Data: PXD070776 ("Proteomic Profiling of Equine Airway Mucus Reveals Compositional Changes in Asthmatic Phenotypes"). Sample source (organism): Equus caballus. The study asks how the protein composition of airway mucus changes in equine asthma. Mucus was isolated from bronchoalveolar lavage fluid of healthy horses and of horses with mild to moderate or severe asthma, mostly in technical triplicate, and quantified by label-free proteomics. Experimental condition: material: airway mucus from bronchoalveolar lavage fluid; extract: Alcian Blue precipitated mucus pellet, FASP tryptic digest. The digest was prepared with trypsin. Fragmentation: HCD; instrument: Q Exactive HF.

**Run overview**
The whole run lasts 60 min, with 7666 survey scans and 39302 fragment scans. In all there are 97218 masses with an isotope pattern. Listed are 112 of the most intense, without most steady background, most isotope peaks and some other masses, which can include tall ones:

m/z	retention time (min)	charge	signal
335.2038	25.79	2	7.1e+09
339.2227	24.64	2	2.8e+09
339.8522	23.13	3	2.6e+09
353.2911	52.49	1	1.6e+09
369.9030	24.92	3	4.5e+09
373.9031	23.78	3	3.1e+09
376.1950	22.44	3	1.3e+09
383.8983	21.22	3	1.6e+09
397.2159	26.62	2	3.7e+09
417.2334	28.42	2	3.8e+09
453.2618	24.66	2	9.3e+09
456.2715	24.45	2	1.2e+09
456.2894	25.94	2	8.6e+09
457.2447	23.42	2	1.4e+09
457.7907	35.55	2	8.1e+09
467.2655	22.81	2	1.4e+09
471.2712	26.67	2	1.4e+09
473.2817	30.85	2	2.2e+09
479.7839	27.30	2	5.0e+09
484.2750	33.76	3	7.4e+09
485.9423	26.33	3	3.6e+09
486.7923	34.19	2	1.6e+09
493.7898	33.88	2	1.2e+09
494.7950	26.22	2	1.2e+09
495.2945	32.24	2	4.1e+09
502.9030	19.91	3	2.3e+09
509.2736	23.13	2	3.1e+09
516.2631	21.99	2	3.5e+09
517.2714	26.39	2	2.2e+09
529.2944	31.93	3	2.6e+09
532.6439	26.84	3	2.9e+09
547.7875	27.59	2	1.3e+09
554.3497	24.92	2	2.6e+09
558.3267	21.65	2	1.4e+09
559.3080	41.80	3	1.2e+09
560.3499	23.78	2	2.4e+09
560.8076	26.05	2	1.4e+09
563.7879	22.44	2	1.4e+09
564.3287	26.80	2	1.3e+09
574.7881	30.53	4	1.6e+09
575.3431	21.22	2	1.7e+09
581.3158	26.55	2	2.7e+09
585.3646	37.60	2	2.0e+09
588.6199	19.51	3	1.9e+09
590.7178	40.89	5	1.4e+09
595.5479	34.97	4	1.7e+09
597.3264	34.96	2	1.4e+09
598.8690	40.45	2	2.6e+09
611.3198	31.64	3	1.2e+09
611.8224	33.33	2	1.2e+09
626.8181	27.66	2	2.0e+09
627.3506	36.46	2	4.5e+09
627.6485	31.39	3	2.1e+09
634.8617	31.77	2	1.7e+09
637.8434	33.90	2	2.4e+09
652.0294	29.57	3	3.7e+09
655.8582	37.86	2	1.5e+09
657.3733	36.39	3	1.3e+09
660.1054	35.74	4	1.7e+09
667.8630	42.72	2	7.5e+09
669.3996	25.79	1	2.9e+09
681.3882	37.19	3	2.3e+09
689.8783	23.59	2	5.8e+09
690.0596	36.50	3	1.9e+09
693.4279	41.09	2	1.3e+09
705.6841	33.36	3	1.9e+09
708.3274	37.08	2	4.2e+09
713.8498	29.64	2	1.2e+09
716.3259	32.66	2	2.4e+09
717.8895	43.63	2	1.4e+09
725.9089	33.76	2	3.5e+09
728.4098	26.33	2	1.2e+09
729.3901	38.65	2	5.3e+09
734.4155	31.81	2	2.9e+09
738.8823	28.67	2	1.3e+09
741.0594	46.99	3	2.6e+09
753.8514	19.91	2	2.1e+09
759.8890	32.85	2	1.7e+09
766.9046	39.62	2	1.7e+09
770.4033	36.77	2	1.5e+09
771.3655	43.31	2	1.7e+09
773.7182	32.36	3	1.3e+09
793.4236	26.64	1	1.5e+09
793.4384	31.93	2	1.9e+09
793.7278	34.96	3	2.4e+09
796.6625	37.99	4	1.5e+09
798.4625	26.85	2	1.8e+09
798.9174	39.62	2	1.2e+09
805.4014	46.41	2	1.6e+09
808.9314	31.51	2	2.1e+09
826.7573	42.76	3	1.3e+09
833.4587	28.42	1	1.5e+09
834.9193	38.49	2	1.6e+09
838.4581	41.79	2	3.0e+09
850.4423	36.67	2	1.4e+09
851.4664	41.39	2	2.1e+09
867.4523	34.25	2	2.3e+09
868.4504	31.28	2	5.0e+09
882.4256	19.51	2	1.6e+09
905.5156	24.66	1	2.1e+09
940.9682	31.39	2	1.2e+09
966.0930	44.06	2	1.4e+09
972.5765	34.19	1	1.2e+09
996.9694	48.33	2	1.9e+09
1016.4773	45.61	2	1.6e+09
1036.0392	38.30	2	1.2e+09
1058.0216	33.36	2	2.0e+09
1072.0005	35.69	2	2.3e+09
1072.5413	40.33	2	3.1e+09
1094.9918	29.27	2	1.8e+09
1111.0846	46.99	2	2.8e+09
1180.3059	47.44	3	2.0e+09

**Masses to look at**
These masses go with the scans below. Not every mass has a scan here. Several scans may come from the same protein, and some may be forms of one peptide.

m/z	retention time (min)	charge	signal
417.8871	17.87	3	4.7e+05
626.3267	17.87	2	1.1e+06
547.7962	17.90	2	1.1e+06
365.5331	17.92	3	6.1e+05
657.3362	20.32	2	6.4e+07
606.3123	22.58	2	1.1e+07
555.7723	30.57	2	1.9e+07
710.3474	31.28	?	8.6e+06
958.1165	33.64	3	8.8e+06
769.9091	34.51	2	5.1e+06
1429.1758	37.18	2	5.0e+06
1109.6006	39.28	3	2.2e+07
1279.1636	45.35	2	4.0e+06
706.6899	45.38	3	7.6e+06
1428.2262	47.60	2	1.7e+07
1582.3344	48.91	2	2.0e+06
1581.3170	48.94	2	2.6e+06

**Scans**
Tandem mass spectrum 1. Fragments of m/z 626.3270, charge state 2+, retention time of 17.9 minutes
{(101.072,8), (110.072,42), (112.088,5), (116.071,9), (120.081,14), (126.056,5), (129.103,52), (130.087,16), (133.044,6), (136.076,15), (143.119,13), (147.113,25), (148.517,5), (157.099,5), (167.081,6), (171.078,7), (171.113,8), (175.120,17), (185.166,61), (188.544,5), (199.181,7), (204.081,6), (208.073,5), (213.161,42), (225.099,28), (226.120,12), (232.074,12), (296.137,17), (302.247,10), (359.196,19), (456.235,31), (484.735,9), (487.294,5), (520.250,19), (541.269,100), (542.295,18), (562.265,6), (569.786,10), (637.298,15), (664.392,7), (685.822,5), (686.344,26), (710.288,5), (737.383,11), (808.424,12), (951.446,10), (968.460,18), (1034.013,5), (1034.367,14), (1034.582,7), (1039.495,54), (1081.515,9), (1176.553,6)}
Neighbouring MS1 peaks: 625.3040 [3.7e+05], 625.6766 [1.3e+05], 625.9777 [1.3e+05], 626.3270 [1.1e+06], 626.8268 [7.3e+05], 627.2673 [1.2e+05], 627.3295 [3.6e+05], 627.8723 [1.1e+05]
Candidates:
- IVAC(cam)ASYKPDK [0.99]
Fragment matches: y1 +K (147.113), y3 +PD (359.196), y4 +K (487.294), y6 +SY (737.383), y7 +A (808.424), y8 +C(cam) (968.460), y8^2 (484.735), y9 +A (1039.495), y9^2 (520.250), y10^2 +V (569.786), b2 +IV (213.161), y1-H2O (129.103), y1-NH3 (130.087), a2 (185.166), C(cam) immonium (133.044), Y immonium (136.076)

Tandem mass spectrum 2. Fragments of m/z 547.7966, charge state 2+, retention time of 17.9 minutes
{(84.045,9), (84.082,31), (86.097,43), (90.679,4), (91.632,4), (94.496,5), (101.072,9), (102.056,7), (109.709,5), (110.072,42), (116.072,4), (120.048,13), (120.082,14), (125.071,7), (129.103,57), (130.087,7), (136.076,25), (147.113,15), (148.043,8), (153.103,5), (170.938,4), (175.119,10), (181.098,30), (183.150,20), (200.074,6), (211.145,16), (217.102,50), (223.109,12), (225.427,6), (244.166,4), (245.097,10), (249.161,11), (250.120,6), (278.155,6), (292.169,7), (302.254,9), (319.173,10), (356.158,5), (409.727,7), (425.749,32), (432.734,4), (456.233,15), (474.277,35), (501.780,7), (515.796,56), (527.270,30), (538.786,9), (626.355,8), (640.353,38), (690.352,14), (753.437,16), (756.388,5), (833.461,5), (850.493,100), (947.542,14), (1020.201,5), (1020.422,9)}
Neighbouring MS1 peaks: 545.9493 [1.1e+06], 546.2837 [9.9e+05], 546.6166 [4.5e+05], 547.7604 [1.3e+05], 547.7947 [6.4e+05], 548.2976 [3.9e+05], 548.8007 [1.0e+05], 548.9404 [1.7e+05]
Candidates:
- M(ox)PPIIAHGSR [0.99]
Fragment matches: y1 +R (175.119), y3 +GS (319.173), y4 +H (456.233), y5 +A (527.270), y6 +I (640.353), y7 +I (753.437), y8 +P (850.493), y8^2 (425.749), y9 +P (947.542), y9^2 (474.277), b2 +M(ox)P (245.097), y8-NH3 (833.461), b2-CH4SO (181.098), a1 (120.048), a2 (217.102), parent-CH4SO^2 (515.796), parent-H2O^2 (538.786), internal PI-CO (183.150), internal PI (211.145), L/I immonium (86.097), H immonium (110.072)

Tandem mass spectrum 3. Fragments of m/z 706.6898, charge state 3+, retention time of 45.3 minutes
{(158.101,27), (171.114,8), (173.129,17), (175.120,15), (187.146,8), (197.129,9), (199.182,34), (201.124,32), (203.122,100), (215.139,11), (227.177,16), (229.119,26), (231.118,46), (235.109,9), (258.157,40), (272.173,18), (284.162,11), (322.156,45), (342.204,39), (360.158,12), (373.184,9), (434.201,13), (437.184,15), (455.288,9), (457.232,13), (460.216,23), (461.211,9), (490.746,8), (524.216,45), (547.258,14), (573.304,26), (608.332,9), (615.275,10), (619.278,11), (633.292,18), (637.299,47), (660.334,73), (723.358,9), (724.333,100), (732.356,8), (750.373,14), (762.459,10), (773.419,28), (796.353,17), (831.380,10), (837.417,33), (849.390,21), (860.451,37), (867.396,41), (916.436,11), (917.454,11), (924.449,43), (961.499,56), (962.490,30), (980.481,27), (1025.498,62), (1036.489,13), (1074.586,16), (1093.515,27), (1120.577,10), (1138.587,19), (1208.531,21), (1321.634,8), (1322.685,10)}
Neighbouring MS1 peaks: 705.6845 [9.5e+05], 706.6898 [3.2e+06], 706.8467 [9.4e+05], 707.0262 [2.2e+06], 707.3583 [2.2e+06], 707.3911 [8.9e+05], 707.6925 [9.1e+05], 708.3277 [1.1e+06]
Candidates:
- MVETTAYALLTSLSLSDM(ox)R [0.99]
Fragment matches: y1 +R (175.120), y2 +M(ox) (322.156), y3 +D (437.184), y4 +S (524.216), y5 +L (637.299), y6 +S (724.333), y7 +L (837.417), y8 +S (924.449), y9 +T (1025.498), y10 +L (1138.587), b2 +MV (231.118), b3 +E (360.158), b4 +T (461.211), b6 +TA (633.292), b7 +Y (796.353), b8 +A (867.396), b9 +L (980.481), y2-CH4SO (258.157), y3-CH4SO (373.184), y4-CH4SO (460.216), y5-CH4SO (573.304), y6-CH4SO (660.334), y7-CH4SO (773.419), y8-CH4SO (860.451), y9-CH4SO (961.499), y10-CH4SO (1074.586), y10-H2O (1120.577), b8-H2O (849.390), a2 (203.122), internal SL-CO (173.129), internal LT-CO (187.146), internal LT-H2O (197.129), internal LL-CO (199.182), internal SL (201.124), internal LT (215.139), internal LL (227.177), internal VE (229.119), internal AY (235.109)

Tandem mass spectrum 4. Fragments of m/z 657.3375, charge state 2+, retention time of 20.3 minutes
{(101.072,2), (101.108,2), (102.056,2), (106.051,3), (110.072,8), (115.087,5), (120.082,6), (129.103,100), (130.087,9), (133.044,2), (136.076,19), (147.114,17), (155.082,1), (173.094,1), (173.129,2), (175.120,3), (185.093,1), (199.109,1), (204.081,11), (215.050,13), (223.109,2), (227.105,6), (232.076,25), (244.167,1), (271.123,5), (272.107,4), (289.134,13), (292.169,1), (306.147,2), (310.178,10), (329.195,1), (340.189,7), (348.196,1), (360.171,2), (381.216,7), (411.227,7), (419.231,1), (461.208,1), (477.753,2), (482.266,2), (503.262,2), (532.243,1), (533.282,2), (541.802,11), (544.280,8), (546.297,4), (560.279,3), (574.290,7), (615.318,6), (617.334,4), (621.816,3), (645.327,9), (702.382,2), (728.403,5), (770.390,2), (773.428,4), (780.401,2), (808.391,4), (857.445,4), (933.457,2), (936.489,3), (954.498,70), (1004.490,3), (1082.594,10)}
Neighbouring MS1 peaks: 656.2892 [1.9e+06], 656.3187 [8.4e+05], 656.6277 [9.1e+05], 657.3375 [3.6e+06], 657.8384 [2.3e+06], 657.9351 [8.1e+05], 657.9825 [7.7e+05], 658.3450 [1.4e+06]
Candidates:
- AC(cam)KPEIAYAYK [0.99]
Fragment matches: y1 +K (147.114), y2 +Y (310.178), y3 +A (381.216), y4 +Y (544.280), y5 +A (615.318), y6 +I (728.403), y7 +E (857.445), y8 +P (954.498), y8^2 (477.753), y9 +K (1082.594), y9^2 (541.802), y10^2 +C(cam) (621.816), b2 +AC(cam) (232.076), b3 +K (360.171), b7 (770.390), b8 +Y (933.457), b9 +A (1004.490), y1-H2O (129.103), y1-NH3 (130.087), y2-H2O (292.169), y8-H2O (936.489), y9-NH3^2 (533.282), a2 (204.081), internal PE-CO (199.109), internal PE (227.105), internal C(cam)K (289.134), internal AYA (306.147), internal PEI (340.189), internal IAY (348.196), internal PEIA (411.227), internal IAYA (419.231), internal PEIAY (574.290), internal PEIAYA (645.327), K immonium (101.108), E immonium (102.056), C(cam) immonium (133.044), Y immonium (136.076)

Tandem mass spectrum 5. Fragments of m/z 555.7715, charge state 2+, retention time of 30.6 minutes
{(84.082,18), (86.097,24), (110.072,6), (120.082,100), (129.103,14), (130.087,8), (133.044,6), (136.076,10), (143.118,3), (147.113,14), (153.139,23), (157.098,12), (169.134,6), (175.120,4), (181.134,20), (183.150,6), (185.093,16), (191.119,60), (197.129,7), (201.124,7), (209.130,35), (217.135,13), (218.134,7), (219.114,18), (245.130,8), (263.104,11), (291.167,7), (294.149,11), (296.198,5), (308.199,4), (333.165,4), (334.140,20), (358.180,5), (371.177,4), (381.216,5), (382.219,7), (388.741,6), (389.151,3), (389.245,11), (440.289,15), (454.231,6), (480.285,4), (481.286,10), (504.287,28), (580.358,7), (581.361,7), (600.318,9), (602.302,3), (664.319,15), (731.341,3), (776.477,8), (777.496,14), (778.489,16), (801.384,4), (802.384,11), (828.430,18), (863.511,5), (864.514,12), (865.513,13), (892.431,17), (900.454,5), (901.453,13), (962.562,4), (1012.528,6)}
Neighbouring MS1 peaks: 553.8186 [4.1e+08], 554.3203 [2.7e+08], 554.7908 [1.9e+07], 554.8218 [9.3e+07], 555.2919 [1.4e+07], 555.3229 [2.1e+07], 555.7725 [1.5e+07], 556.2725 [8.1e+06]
Candidates:
- AFDLC(cam)PLM(ox)K [0.99]
Fragment matches: y1 +K (147.113), y2 +M(ox) (294.149), y4 +PL (504.287), y5 +C(cam) (664.319), y7 +DL (892.431), b2 +AF (219.114), b3 +D (334.140), y1-H2O (129.103), y1-NH3 (130.087), y4-CH4SO (440.289), y5-CH4SO (600.318), y7-CH4SO (828.430), a2 (191.119), internal PLM(ox) (358.180), internal LC(cam)P (371.177), internal DLC(cam) (389.151), K-NH3 immonium (84.082), L/I immonium (86.097), F immonium (120.082), C(cam) immonium (133.044)

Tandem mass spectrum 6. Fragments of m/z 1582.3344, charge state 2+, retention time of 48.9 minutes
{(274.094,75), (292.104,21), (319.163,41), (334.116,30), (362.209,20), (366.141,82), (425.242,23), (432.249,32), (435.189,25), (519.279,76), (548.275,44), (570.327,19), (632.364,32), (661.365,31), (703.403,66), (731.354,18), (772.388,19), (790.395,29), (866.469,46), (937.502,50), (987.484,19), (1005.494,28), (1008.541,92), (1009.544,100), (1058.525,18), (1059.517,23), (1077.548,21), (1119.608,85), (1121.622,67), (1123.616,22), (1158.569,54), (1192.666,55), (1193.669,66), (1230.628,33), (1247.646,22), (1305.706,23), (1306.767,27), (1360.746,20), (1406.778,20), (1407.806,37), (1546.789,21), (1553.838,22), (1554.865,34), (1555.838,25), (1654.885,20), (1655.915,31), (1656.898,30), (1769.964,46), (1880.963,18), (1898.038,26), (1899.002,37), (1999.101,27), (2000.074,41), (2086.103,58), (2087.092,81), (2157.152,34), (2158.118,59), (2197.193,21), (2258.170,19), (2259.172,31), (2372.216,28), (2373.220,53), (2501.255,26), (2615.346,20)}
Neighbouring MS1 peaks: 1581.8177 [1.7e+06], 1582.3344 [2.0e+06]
Candidates:
- ADTFLLENTASTQN(deam)TFTLAIAAYALSLGDK picked at isotope +2 [0.90]
Fragment matches: y3 +GDK (319.163), y4 +L (432.249), y5 +S (519.279), y6 +L (632.364), y7 +A (703.403), y8 +Y (866.469), y9 +A (937.502), y10 +A (1008.541), y11 +I (1121.622), y12 +A (1192.666), y14 +TL (1406.778), y17 +N(deam)TF (1769.964), y20 +STQ (2086.103), y22 +TA (2258.170), y23 +N (2372.216), y24 +E (2501.255), b4 (435.189), b5 +L (548.275), b6 +L (661.365), b7 +E (790.395), b9 +NT (1005.494), y18-NH3 (1880.963), b7-H2O (772.388), b9-H2O (987.484), b10-H2O (1058.525), b10-NH3 (1059.517), internal TFL (362.209), y10 iso1 (1009.544), y12 iso1 (1193.669), y20 iso1 (2087.092), y22 iso1 (2259.172), y23 iso1 (2373.220)

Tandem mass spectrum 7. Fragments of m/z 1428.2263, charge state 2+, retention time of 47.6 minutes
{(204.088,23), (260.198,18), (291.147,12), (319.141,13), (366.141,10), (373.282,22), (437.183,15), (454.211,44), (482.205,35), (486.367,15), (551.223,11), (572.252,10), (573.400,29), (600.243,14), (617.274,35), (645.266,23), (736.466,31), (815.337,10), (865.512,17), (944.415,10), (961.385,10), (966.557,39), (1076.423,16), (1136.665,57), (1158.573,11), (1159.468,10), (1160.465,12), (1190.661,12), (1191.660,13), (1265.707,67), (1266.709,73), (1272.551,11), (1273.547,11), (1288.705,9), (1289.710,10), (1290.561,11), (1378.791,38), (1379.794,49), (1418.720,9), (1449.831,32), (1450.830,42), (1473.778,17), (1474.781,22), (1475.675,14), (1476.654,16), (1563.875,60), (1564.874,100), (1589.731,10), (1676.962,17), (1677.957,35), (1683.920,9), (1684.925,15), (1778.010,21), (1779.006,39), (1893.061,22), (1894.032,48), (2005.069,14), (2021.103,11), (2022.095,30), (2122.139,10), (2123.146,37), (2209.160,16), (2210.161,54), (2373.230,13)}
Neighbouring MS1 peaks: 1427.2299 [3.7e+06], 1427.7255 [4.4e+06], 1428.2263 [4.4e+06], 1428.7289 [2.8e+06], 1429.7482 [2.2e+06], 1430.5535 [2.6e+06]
Candidates:
- YGGGFYSTQDTINAIEGLTEYSLLIK picked at isotope +2 [0.85]
- YGGGFYSTQDTIN(deam)AIEGLTEYSLLIK picked at isotope +1 [0.10]
Fragment matches for the first candidate: y2 +IK (260.198), y3 +L (373.282), y4 +L (486.367), y5 +S (573.400), y6 +Y (736.466), y7 +E (865.512), y8 +T (966.557), y10 +GL (1136.665), y11 +E (1265.707), y12 +I (1378.791), y13 +A (1449.831), y14 +N (1563.875), y15 +I (1676.962), y16 +T (1778.010), y18 +QD (2021.103), y19 +T (2122.139), y20 +S (2209.160), b5 (482.205), b6 +Y (645.266), b10 (1076.423), b12 +TI (1290.561), b8-H2O (815.337), b11-H2O (1159.468), b11-NH3 (1160.465), b12-H2O (1272.551), b12-NH3 (1273.547), a5 (454.211), a6 (617.274), parent-NH3^2 (1418.720), internal GGGF (319.141), y11 iso1 (1266.709), y12 iso1 (1379.794), y13 iso1 (1450.830), y14 iso1 (1564.874), y15 iso1 (1677.957), y16 iso1 (1779.006), y18 iso1 (2022.095), y19 iso1 (2123.146), y20 iso1 (2210.161)

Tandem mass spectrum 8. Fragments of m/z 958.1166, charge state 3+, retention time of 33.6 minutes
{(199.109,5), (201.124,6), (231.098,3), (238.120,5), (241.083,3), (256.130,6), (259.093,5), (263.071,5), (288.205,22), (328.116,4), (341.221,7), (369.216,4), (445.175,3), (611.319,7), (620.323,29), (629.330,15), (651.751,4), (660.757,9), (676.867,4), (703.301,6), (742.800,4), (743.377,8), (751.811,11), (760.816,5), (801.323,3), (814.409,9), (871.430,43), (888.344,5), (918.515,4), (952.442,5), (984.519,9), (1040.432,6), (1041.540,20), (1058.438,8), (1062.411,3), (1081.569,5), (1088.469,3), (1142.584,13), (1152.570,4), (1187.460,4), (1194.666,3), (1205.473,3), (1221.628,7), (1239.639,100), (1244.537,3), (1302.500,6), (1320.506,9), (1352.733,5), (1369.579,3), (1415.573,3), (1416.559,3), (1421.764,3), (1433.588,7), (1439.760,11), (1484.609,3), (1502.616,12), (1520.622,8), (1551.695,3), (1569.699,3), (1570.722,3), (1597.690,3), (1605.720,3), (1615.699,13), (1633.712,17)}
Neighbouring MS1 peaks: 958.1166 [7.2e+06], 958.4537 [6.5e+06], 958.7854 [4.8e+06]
Candidates:
- EESSSGSSHAVM(ox)DISLPTGIGANPEDLR [0.99]
Fragment matches: y2 +LR (288.205), y5 +PED (629.330), y6 +N (743.377), y7 +A (814.409), y8 +G (871.430), y9 +I (984.519), y10 +G (1041.540), y11 +T (1142.584), y12 +P (1239.639), y12^2 (620.323), y13 +L (1352.733), y13^2 (676.867), y14 +S (1439.760), b2 +EE (259.093), b9 (888.344), b11 +AV (1058.438), b12 +M(ox) (1205.473), b13 +D (1320.506), b13^2 (660.757), b14 +I (1433.588), b15 +S (1520.622), b15^2 (760.816), b16 +L (1633.712), y5-H2O (611.319), y12-H2O (1221.628), b2-H2O (241.083), b3-H2O (328.116), b11-H2O (1040.432), b12-H2O (1187.460), b13-H2O (1302.500), b13-H2O^2 (651.751), b14-H2O (1415.573), b15-H2O (1502.616), b15-H2O^2 (751.811), b16-H2O (1615.699), a2 (231.098), a16 (1605.720), parent-NH3^3 (952.442), internal PT (199.109), internal IS (201.124), internal PTG-H2O (238.120), internal PTG (256.130), internal M(ox)D (263.071), internal LPTG (369.216)

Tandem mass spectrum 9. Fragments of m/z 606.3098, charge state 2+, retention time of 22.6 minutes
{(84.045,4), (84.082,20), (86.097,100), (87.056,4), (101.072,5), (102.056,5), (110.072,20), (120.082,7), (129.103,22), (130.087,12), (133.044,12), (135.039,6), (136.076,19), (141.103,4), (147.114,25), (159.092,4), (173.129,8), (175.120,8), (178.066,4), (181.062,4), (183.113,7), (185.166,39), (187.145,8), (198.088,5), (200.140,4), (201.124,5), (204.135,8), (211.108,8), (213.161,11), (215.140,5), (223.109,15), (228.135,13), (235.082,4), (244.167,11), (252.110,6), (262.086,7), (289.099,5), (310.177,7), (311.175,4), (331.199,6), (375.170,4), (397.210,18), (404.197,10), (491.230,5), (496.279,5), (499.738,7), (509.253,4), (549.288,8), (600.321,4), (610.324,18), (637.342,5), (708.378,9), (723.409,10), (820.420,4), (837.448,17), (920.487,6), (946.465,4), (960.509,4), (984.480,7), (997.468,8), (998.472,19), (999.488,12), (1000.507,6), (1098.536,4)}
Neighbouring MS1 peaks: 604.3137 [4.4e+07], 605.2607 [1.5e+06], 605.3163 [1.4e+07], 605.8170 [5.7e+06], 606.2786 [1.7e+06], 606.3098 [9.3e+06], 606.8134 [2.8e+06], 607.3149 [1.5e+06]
Candidates:
- LNM(ox)NINVSYK [0.99]
Fragment matches: y1 +K (147.114), y2 +Y (310.177), y3 +S (397.210), y4 +V (496.279), y5 +N (610.324), y6 +I (723.409), y7 +N (837.448), y8 +M(ox) (984.480), y9 +N (1098.536), b2 +LN (228.135), b3 +M(ox) (375.170), y1-H2O (129.103), y1-NH3 (130.087), y7-NH3 (820.420), y8-CH4SO (920.487), b2-NH3 (211.108), b3-CH4SO (311.175), a2 (200.140), internal NM(ox) (262.086), K-NH3 immonium (84.082), L/I immonium (86.097), N immonium (87.056), Y immonium (136.076)

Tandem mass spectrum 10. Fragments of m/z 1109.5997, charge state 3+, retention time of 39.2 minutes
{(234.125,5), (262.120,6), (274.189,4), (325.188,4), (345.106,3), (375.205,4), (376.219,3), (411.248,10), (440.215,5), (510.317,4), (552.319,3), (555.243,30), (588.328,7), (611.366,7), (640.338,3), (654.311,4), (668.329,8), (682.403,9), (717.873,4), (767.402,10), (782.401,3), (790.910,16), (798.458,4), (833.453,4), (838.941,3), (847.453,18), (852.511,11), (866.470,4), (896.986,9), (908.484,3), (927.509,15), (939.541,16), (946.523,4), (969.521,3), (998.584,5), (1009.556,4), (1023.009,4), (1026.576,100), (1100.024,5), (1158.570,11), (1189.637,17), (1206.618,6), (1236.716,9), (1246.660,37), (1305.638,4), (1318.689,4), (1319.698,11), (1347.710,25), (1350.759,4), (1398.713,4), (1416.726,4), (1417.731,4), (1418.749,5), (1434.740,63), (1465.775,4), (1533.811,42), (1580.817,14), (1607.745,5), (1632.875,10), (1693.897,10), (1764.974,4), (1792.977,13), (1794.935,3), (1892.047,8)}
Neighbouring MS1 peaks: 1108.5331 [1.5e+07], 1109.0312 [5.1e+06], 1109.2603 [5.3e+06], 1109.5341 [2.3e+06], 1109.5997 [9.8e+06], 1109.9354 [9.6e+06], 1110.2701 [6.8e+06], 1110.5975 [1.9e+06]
Candidates:
- NFIGRPLEVPLNDDLVVSTGYSSGLATVHVR picked at isotope +1 [0.95]
Fragment matches: y2 +VR (274.189), y3 +H (411.248), y4 +V (510.317), y5 +T (611.366), y6 +A (682.403), y8 +GL (852.511), y9 +S (939.541), y11 +YS (1189.637), y12 +G (1246.660), y13 +T (1347.710), y14 +S (1434.740), y14^2 (717.873), y15 +V (1533.811), y15^2 (767.402), y16 +V (1632.875), b2 +NF (262.120), b3 +I (375.205), b5 +GR (588.328), b8 +PLE (927.509), b9 +V (1026.576), b11 +PL (1236.716), b12 +N (1350.759), b13 +D (1465.775), b14 +D (1580.817), b14^2 (790.910), b15 +L (1693.897), b15^2 (847.453), b16 +V (1792.977), b16^2 (896.986), b17 +V (1892.047), b17^2 (946.523), y14-H2O (1416.726), b9-NH3 (1009.556), b14-NH3^2 (782.401), b15-NH3^2 (838.941), a2 (234.125), a9 (998.584), a16 (1764.974), internal PLN (325.188), internal NDD (345.106), internal PLND (440.215), internal PLNDD (555.243), internal PLNDDL (668.329), y14-H2O iso1 (1417.731)

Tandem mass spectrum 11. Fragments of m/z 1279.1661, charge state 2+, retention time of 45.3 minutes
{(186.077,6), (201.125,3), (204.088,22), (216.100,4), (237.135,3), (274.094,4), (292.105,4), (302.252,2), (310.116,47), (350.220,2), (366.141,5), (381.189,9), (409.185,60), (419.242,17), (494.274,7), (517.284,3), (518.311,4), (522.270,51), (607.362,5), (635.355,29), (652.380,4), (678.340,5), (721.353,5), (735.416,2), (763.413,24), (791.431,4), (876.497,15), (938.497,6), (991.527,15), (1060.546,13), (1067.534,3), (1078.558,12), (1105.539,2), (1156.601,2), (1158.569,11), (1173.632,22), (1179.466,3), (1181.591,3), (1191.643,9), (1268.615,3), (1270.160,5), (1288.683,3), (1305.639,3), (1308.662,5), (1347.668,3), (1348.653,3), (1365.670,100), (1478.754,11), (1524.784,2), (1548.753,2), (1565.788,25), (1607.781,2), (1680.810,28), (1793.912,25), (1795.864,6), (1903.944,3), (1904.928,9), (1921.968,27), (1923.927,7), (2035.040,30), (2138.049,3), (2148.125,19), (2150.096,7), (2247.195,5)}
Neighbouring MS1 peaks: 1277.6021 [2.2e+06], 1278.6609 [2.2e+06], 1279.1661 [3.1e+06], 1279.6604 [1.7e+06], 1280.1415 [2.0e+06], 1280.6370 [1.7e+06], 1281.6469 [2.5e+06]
Candidates:
- DGHVILQLDSIPSNEFLC(cam)VPFR picked at isotope +1 [0.99]
Fragment matches: y3 +PFR (419.242), y4 +V (518.311), y5 +C(cam) (678.340), y6 +L (791.431), y7 +F (938.497), y8 +E (1067.534), y9 +N (1181.591), y10 +S (1268.615), y11 +P (1365.670), y12 +I (1478.754), y13 +S (1565.788), y14 +D (1680.810), y15 +L (1793.912), y16 +Q (1921.968), y17 +L (2035.040), y18 +I (2148.125), y19 +V (2247.195), b3 +DGH (310.116), b4 +V (409.185), b5 +I (522.270), b6 +L (635.355), b7 +Q (763.413), b8 +L (876.497), b9 +D (991.527), b10 +S (1078.558), b11 +I (1191.643), y11-H2O (1347.668), y11-NH3 (1348.653), y13-NH3 (1548.753), y16-H2O (1903.944), y16-NH3 (1904.928), b3-H2O (292.105), b10-H2O (1060.546), b11-H2O (1173.632), a4 (381.189), a5 (494.274), a6 (607.362), a7 (735.416), internal SI (201.125), internal HV (237.135), internal HVI (350.220)

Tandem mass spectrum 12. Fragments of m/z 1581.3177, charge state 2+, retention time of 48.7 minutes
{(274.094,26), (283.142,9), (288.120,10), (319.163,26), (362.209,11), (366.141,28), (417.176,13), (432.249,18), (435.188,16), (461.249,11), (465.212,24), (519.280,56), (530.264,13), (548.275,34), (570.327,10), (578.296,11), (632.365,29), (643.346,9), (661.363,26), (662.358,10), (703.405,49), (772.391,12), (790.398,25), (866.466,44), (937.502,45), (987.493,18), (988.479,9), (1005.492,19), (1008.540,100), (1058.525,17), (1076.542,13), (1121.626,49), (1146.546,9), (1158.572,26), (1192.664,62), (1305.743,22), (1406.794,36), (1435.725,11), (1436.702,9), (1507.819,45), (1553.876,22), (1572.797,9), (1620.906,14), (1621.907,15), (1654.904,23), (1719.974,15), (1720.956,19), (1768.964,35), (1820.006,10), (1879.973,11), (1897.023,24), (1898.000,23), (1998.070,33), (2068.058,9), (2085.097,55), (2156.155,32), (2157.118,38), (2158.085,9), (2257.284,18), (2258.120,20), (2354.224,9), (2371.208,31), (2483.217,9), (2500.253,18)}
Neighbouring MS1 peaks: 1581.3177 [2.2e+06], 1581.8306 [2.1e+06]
Candidates:
- ADTFLLENTASTQNTFTLAIAAYALSLGDK picked at isotope +1 [0.99]
Fragment matches: y3 +GDK (319.163), y4 +L (432.249), y5 +S (519.280), y6 +L (632.365), y7 +A (703.405), y8 +Y (866.466), y9 +A (937.502), y10 +A (1008.540), y11 +I (1121.626), y12 +A (1192.664), y13 +L (1305.743), y14 +T (1406.794), y15 +F (1553.876), y16 +T (1654.904), y17 +N (1768.964), y18 +Q (1897.023), y19 +T (1998.070), y20 +S (2085.097), y21 +A (2156.155), y23 +NT (2371.208), y24 +E (2500.253), b3 +ADT (288.120), b4 +F (435.188), b5 +L (548.275), b6 +L (661.363), b7 +E (790.398), b9 +NT (1005.492), b10 +A (1076.542), y18-NH3 (1879.973), y20-NH3 (2068.058), y23-NH3 (2354.224), y24-NH3 (2483.217), b4-H2O (417.176), b5-H2O (530.264), b6-H2O (643.346), b7-H2O (772.391), b9-H2O (987.493), b9-NH3 (988.479), b10-H2O (1058.525), b11-NH3 (1146.546), internal TFL (362.209)

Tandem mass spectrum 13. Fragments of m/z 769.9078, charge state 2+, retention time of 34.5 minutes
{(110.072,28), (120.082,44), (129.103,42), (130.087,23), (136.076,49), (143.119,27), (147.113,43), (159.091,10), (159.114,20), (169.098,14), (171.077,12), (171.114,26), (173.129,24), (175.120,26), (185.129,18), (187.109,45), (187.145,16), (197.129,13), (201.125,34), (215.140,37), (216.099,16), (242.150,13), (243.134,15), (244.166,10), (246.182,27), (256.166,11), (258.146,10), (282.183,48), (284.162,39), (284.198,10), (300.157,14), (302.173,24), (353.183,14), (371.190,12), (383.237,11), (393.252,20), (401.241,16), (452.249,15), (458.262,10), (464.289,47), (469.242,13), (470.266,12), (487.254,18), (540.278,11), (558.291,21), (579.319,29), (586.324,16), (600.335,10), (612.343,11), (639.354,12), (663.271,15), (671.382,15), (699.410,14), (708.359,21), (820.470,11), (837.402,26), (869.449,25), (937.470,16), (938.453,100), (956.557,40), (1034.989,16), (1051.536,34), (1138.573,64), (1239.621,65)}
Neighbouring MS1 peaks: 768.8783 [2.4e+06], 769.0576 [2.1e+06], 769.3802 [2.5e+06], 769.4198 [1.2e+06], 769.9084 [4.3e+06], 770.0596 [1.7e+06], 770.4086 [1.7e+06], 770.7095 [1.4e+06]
Candidates:
- VSITSITEEN(deam)AFVK [0.99]
Fragment matches: y1 +K (147.113), y2 +V (246.182), y3 +F (393.252), y4 +A (464.289), y5 +N(deam) (579.319), y6 +E (708.359), y7 +E (837.402), y8 +T (938.453), y9 +I (1051.536), y10 +S (1138.573), y11 +T (1239.621), b2 +VS (187.109), b4 +IT (401.241), y1-H2O (129.103), y1-NH3 (130.087), b2-H2O (169.098), b3-H2O (282.183), b5-H2O (470.266), a2 (159.114), internal SI-CO (173.129), internal IT-CO (187.145), internal IT-H2O (197.129), internal SI (201.125), internal IT (215.140), internal SIT-H2O (284.162), internal SIT (302.173), F immonium (120.082)

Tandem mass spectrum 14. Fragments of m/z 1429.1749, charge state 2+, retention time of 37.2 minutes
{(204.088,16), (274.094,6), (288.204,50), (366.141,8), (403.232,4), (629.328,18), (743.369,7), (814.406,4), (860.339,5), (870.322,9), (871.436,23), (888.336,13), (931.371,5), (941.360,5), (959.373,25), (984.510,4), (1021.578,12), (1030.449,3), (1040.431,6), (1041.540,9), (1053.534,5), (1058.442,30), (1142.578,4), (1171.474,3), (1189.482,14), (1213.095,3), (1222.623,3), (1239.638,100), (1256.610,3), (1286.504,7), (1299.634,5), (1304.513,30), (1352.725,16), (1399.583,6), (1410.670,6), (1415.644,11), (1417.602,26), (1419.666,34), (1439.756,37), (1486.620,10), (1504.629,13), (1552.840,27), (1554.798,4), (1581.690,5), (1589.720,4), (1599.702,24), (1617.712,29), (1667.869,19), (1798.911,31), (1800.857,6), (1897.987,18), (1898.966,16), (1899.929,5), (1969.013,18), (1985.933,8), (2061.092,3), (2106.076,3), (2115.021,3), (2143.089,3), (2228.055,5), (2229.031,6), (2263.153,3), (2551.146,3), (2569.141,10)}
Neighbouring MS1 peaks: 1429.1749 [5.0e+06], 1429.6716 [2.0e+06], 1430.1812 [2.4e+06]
Candidates:
- EESSSGSSHAVMDISLPTGIGANPEDLR picked at isotope +1 [0.99]
Fragment matches: y2 +LR (288.204), y3 +D (403.232), y5 +PE (629.328), y6 +N (743.369), y7 +A (814.406), y8 +G (871.436), y9 +I (984.510), y10 +G (1041.540), y11 +T (1142.578), y12 +P (1239.638), y13 +L (1352.725), y14 +S (1439.756), y15 +I (1552.840), y16 +D (1667.869), y17 +M (1798.911), y18 +V (1897.987), y19 +A (1969.013), y20 +H (2106.076), y20^2 (1053.534), y26^2 (1299.634), b9 (888.336), b10 +A (959.373), b11 +V (1058.442), b12 +M (1189.482), b13 +D (1304.513), b14 +I (1417.602), b15 +S (1504.629), b16 +L (1617.712), b20 (1985.933), b26 (2569.141), y12-NH3 (1222.623), b9-H2O (870.322), b10-H2O (941.360), b11-H2O (1040.431), b12-H2O (1171.474), b13-H2O (1286.504), b14-H2O (1399.583), b15-H2O (1486.620), b16-H2O (1599.702), b26-H2O (2551.146), a9 (860.339), a11 (1030.449), a16 (1589.720), parent-H2O^2 (1419.666)

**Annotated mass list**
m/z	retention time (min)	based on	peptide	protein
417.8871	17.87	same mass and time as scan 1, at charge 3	IVAC(cam)ASYKPDK	Complement C5 (A0A9L0RMF3)
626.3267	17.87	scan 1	IVAC(cam)ASYKPDK	Complement C5 (A0A9L0RMF3)
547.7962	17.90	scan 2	M(ox)PPIIAHGSR	Sushi domain-containing protein (F6YWC0)
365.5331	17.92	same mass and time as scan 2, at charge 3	M(ox)PPIIAHGSR	Sushi domain-containing protein (F6YWC0)
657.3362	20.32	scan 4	AC(cam)KPEIAYAYK	Complement C5 (A0A9L0RMF3)
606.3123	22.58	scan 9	LNM(ox)NINVSYK	Complement C5 (A0A9L0RMF3)
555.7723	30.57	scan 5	AFDLC(cam)PLM(ox)K	Complement C5 (A0A9L0RMF3)
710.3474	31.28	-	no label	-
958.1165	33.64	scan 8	EESSSGSSHAVM(ox)DISLPTGIGANPEDLR	Complement C5 (A0A9L0RMF3)
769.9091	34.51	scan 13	VSITSITEEN(deam)AFVK	Complement C5 (A0A9L0RMF3)
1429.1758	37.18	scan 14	EESSSGSSHAVMDISLPTGIGANPEDLR picked at isotope +1	Complement C5 (A0A9L0RMF3)
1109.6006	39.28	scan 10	NFIGRPLEVPLNDDLVVSTGYSSGLATVHVR picked at isotope +1	Complement C5 (A0A9L0RMF3)
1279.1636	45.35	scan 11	DGHVILQLDSIPSNEFLC(cam)VPFR picked at isotope +1	Complement C5 (A0A9L0RMF3)
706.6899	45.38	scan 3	MVETTAYALLTSLSLSDM(ox)R	Complement C5 (A0A9L0RMF3)
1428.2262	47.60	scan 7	YGGGFYSTQDTINAIEGLTEYSLLIK picked at isotope +2	Complement C5 (A0A9L0RMF3)
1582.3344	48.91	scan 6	ADTFLLENTASTQN(deam)TFTLAIAAYALSLGDK picked at isotope +2	Complement C5 (A0A9L0RMF3)
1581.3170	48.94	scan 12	ADTFLLENTASTQNTFTLAIAAYALSLGDK picked at isotope +1	Complement C5 (A0A9L0RMF3)

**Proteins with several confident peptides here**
- Scans 1, 3, 4, 5, 6, 7, 8, 9, 10, 11, 12, 13 and 14: 11 peptides of Complement C5 (C5, A0A9L0RMF3). These scans cover residues 1155-1163, 1171-1200, 1247-1265, 1280-1305, 1309-1318, 1332-1362, 1402-1440, 1457-1478 and 1552-1576 of its 1679 residues.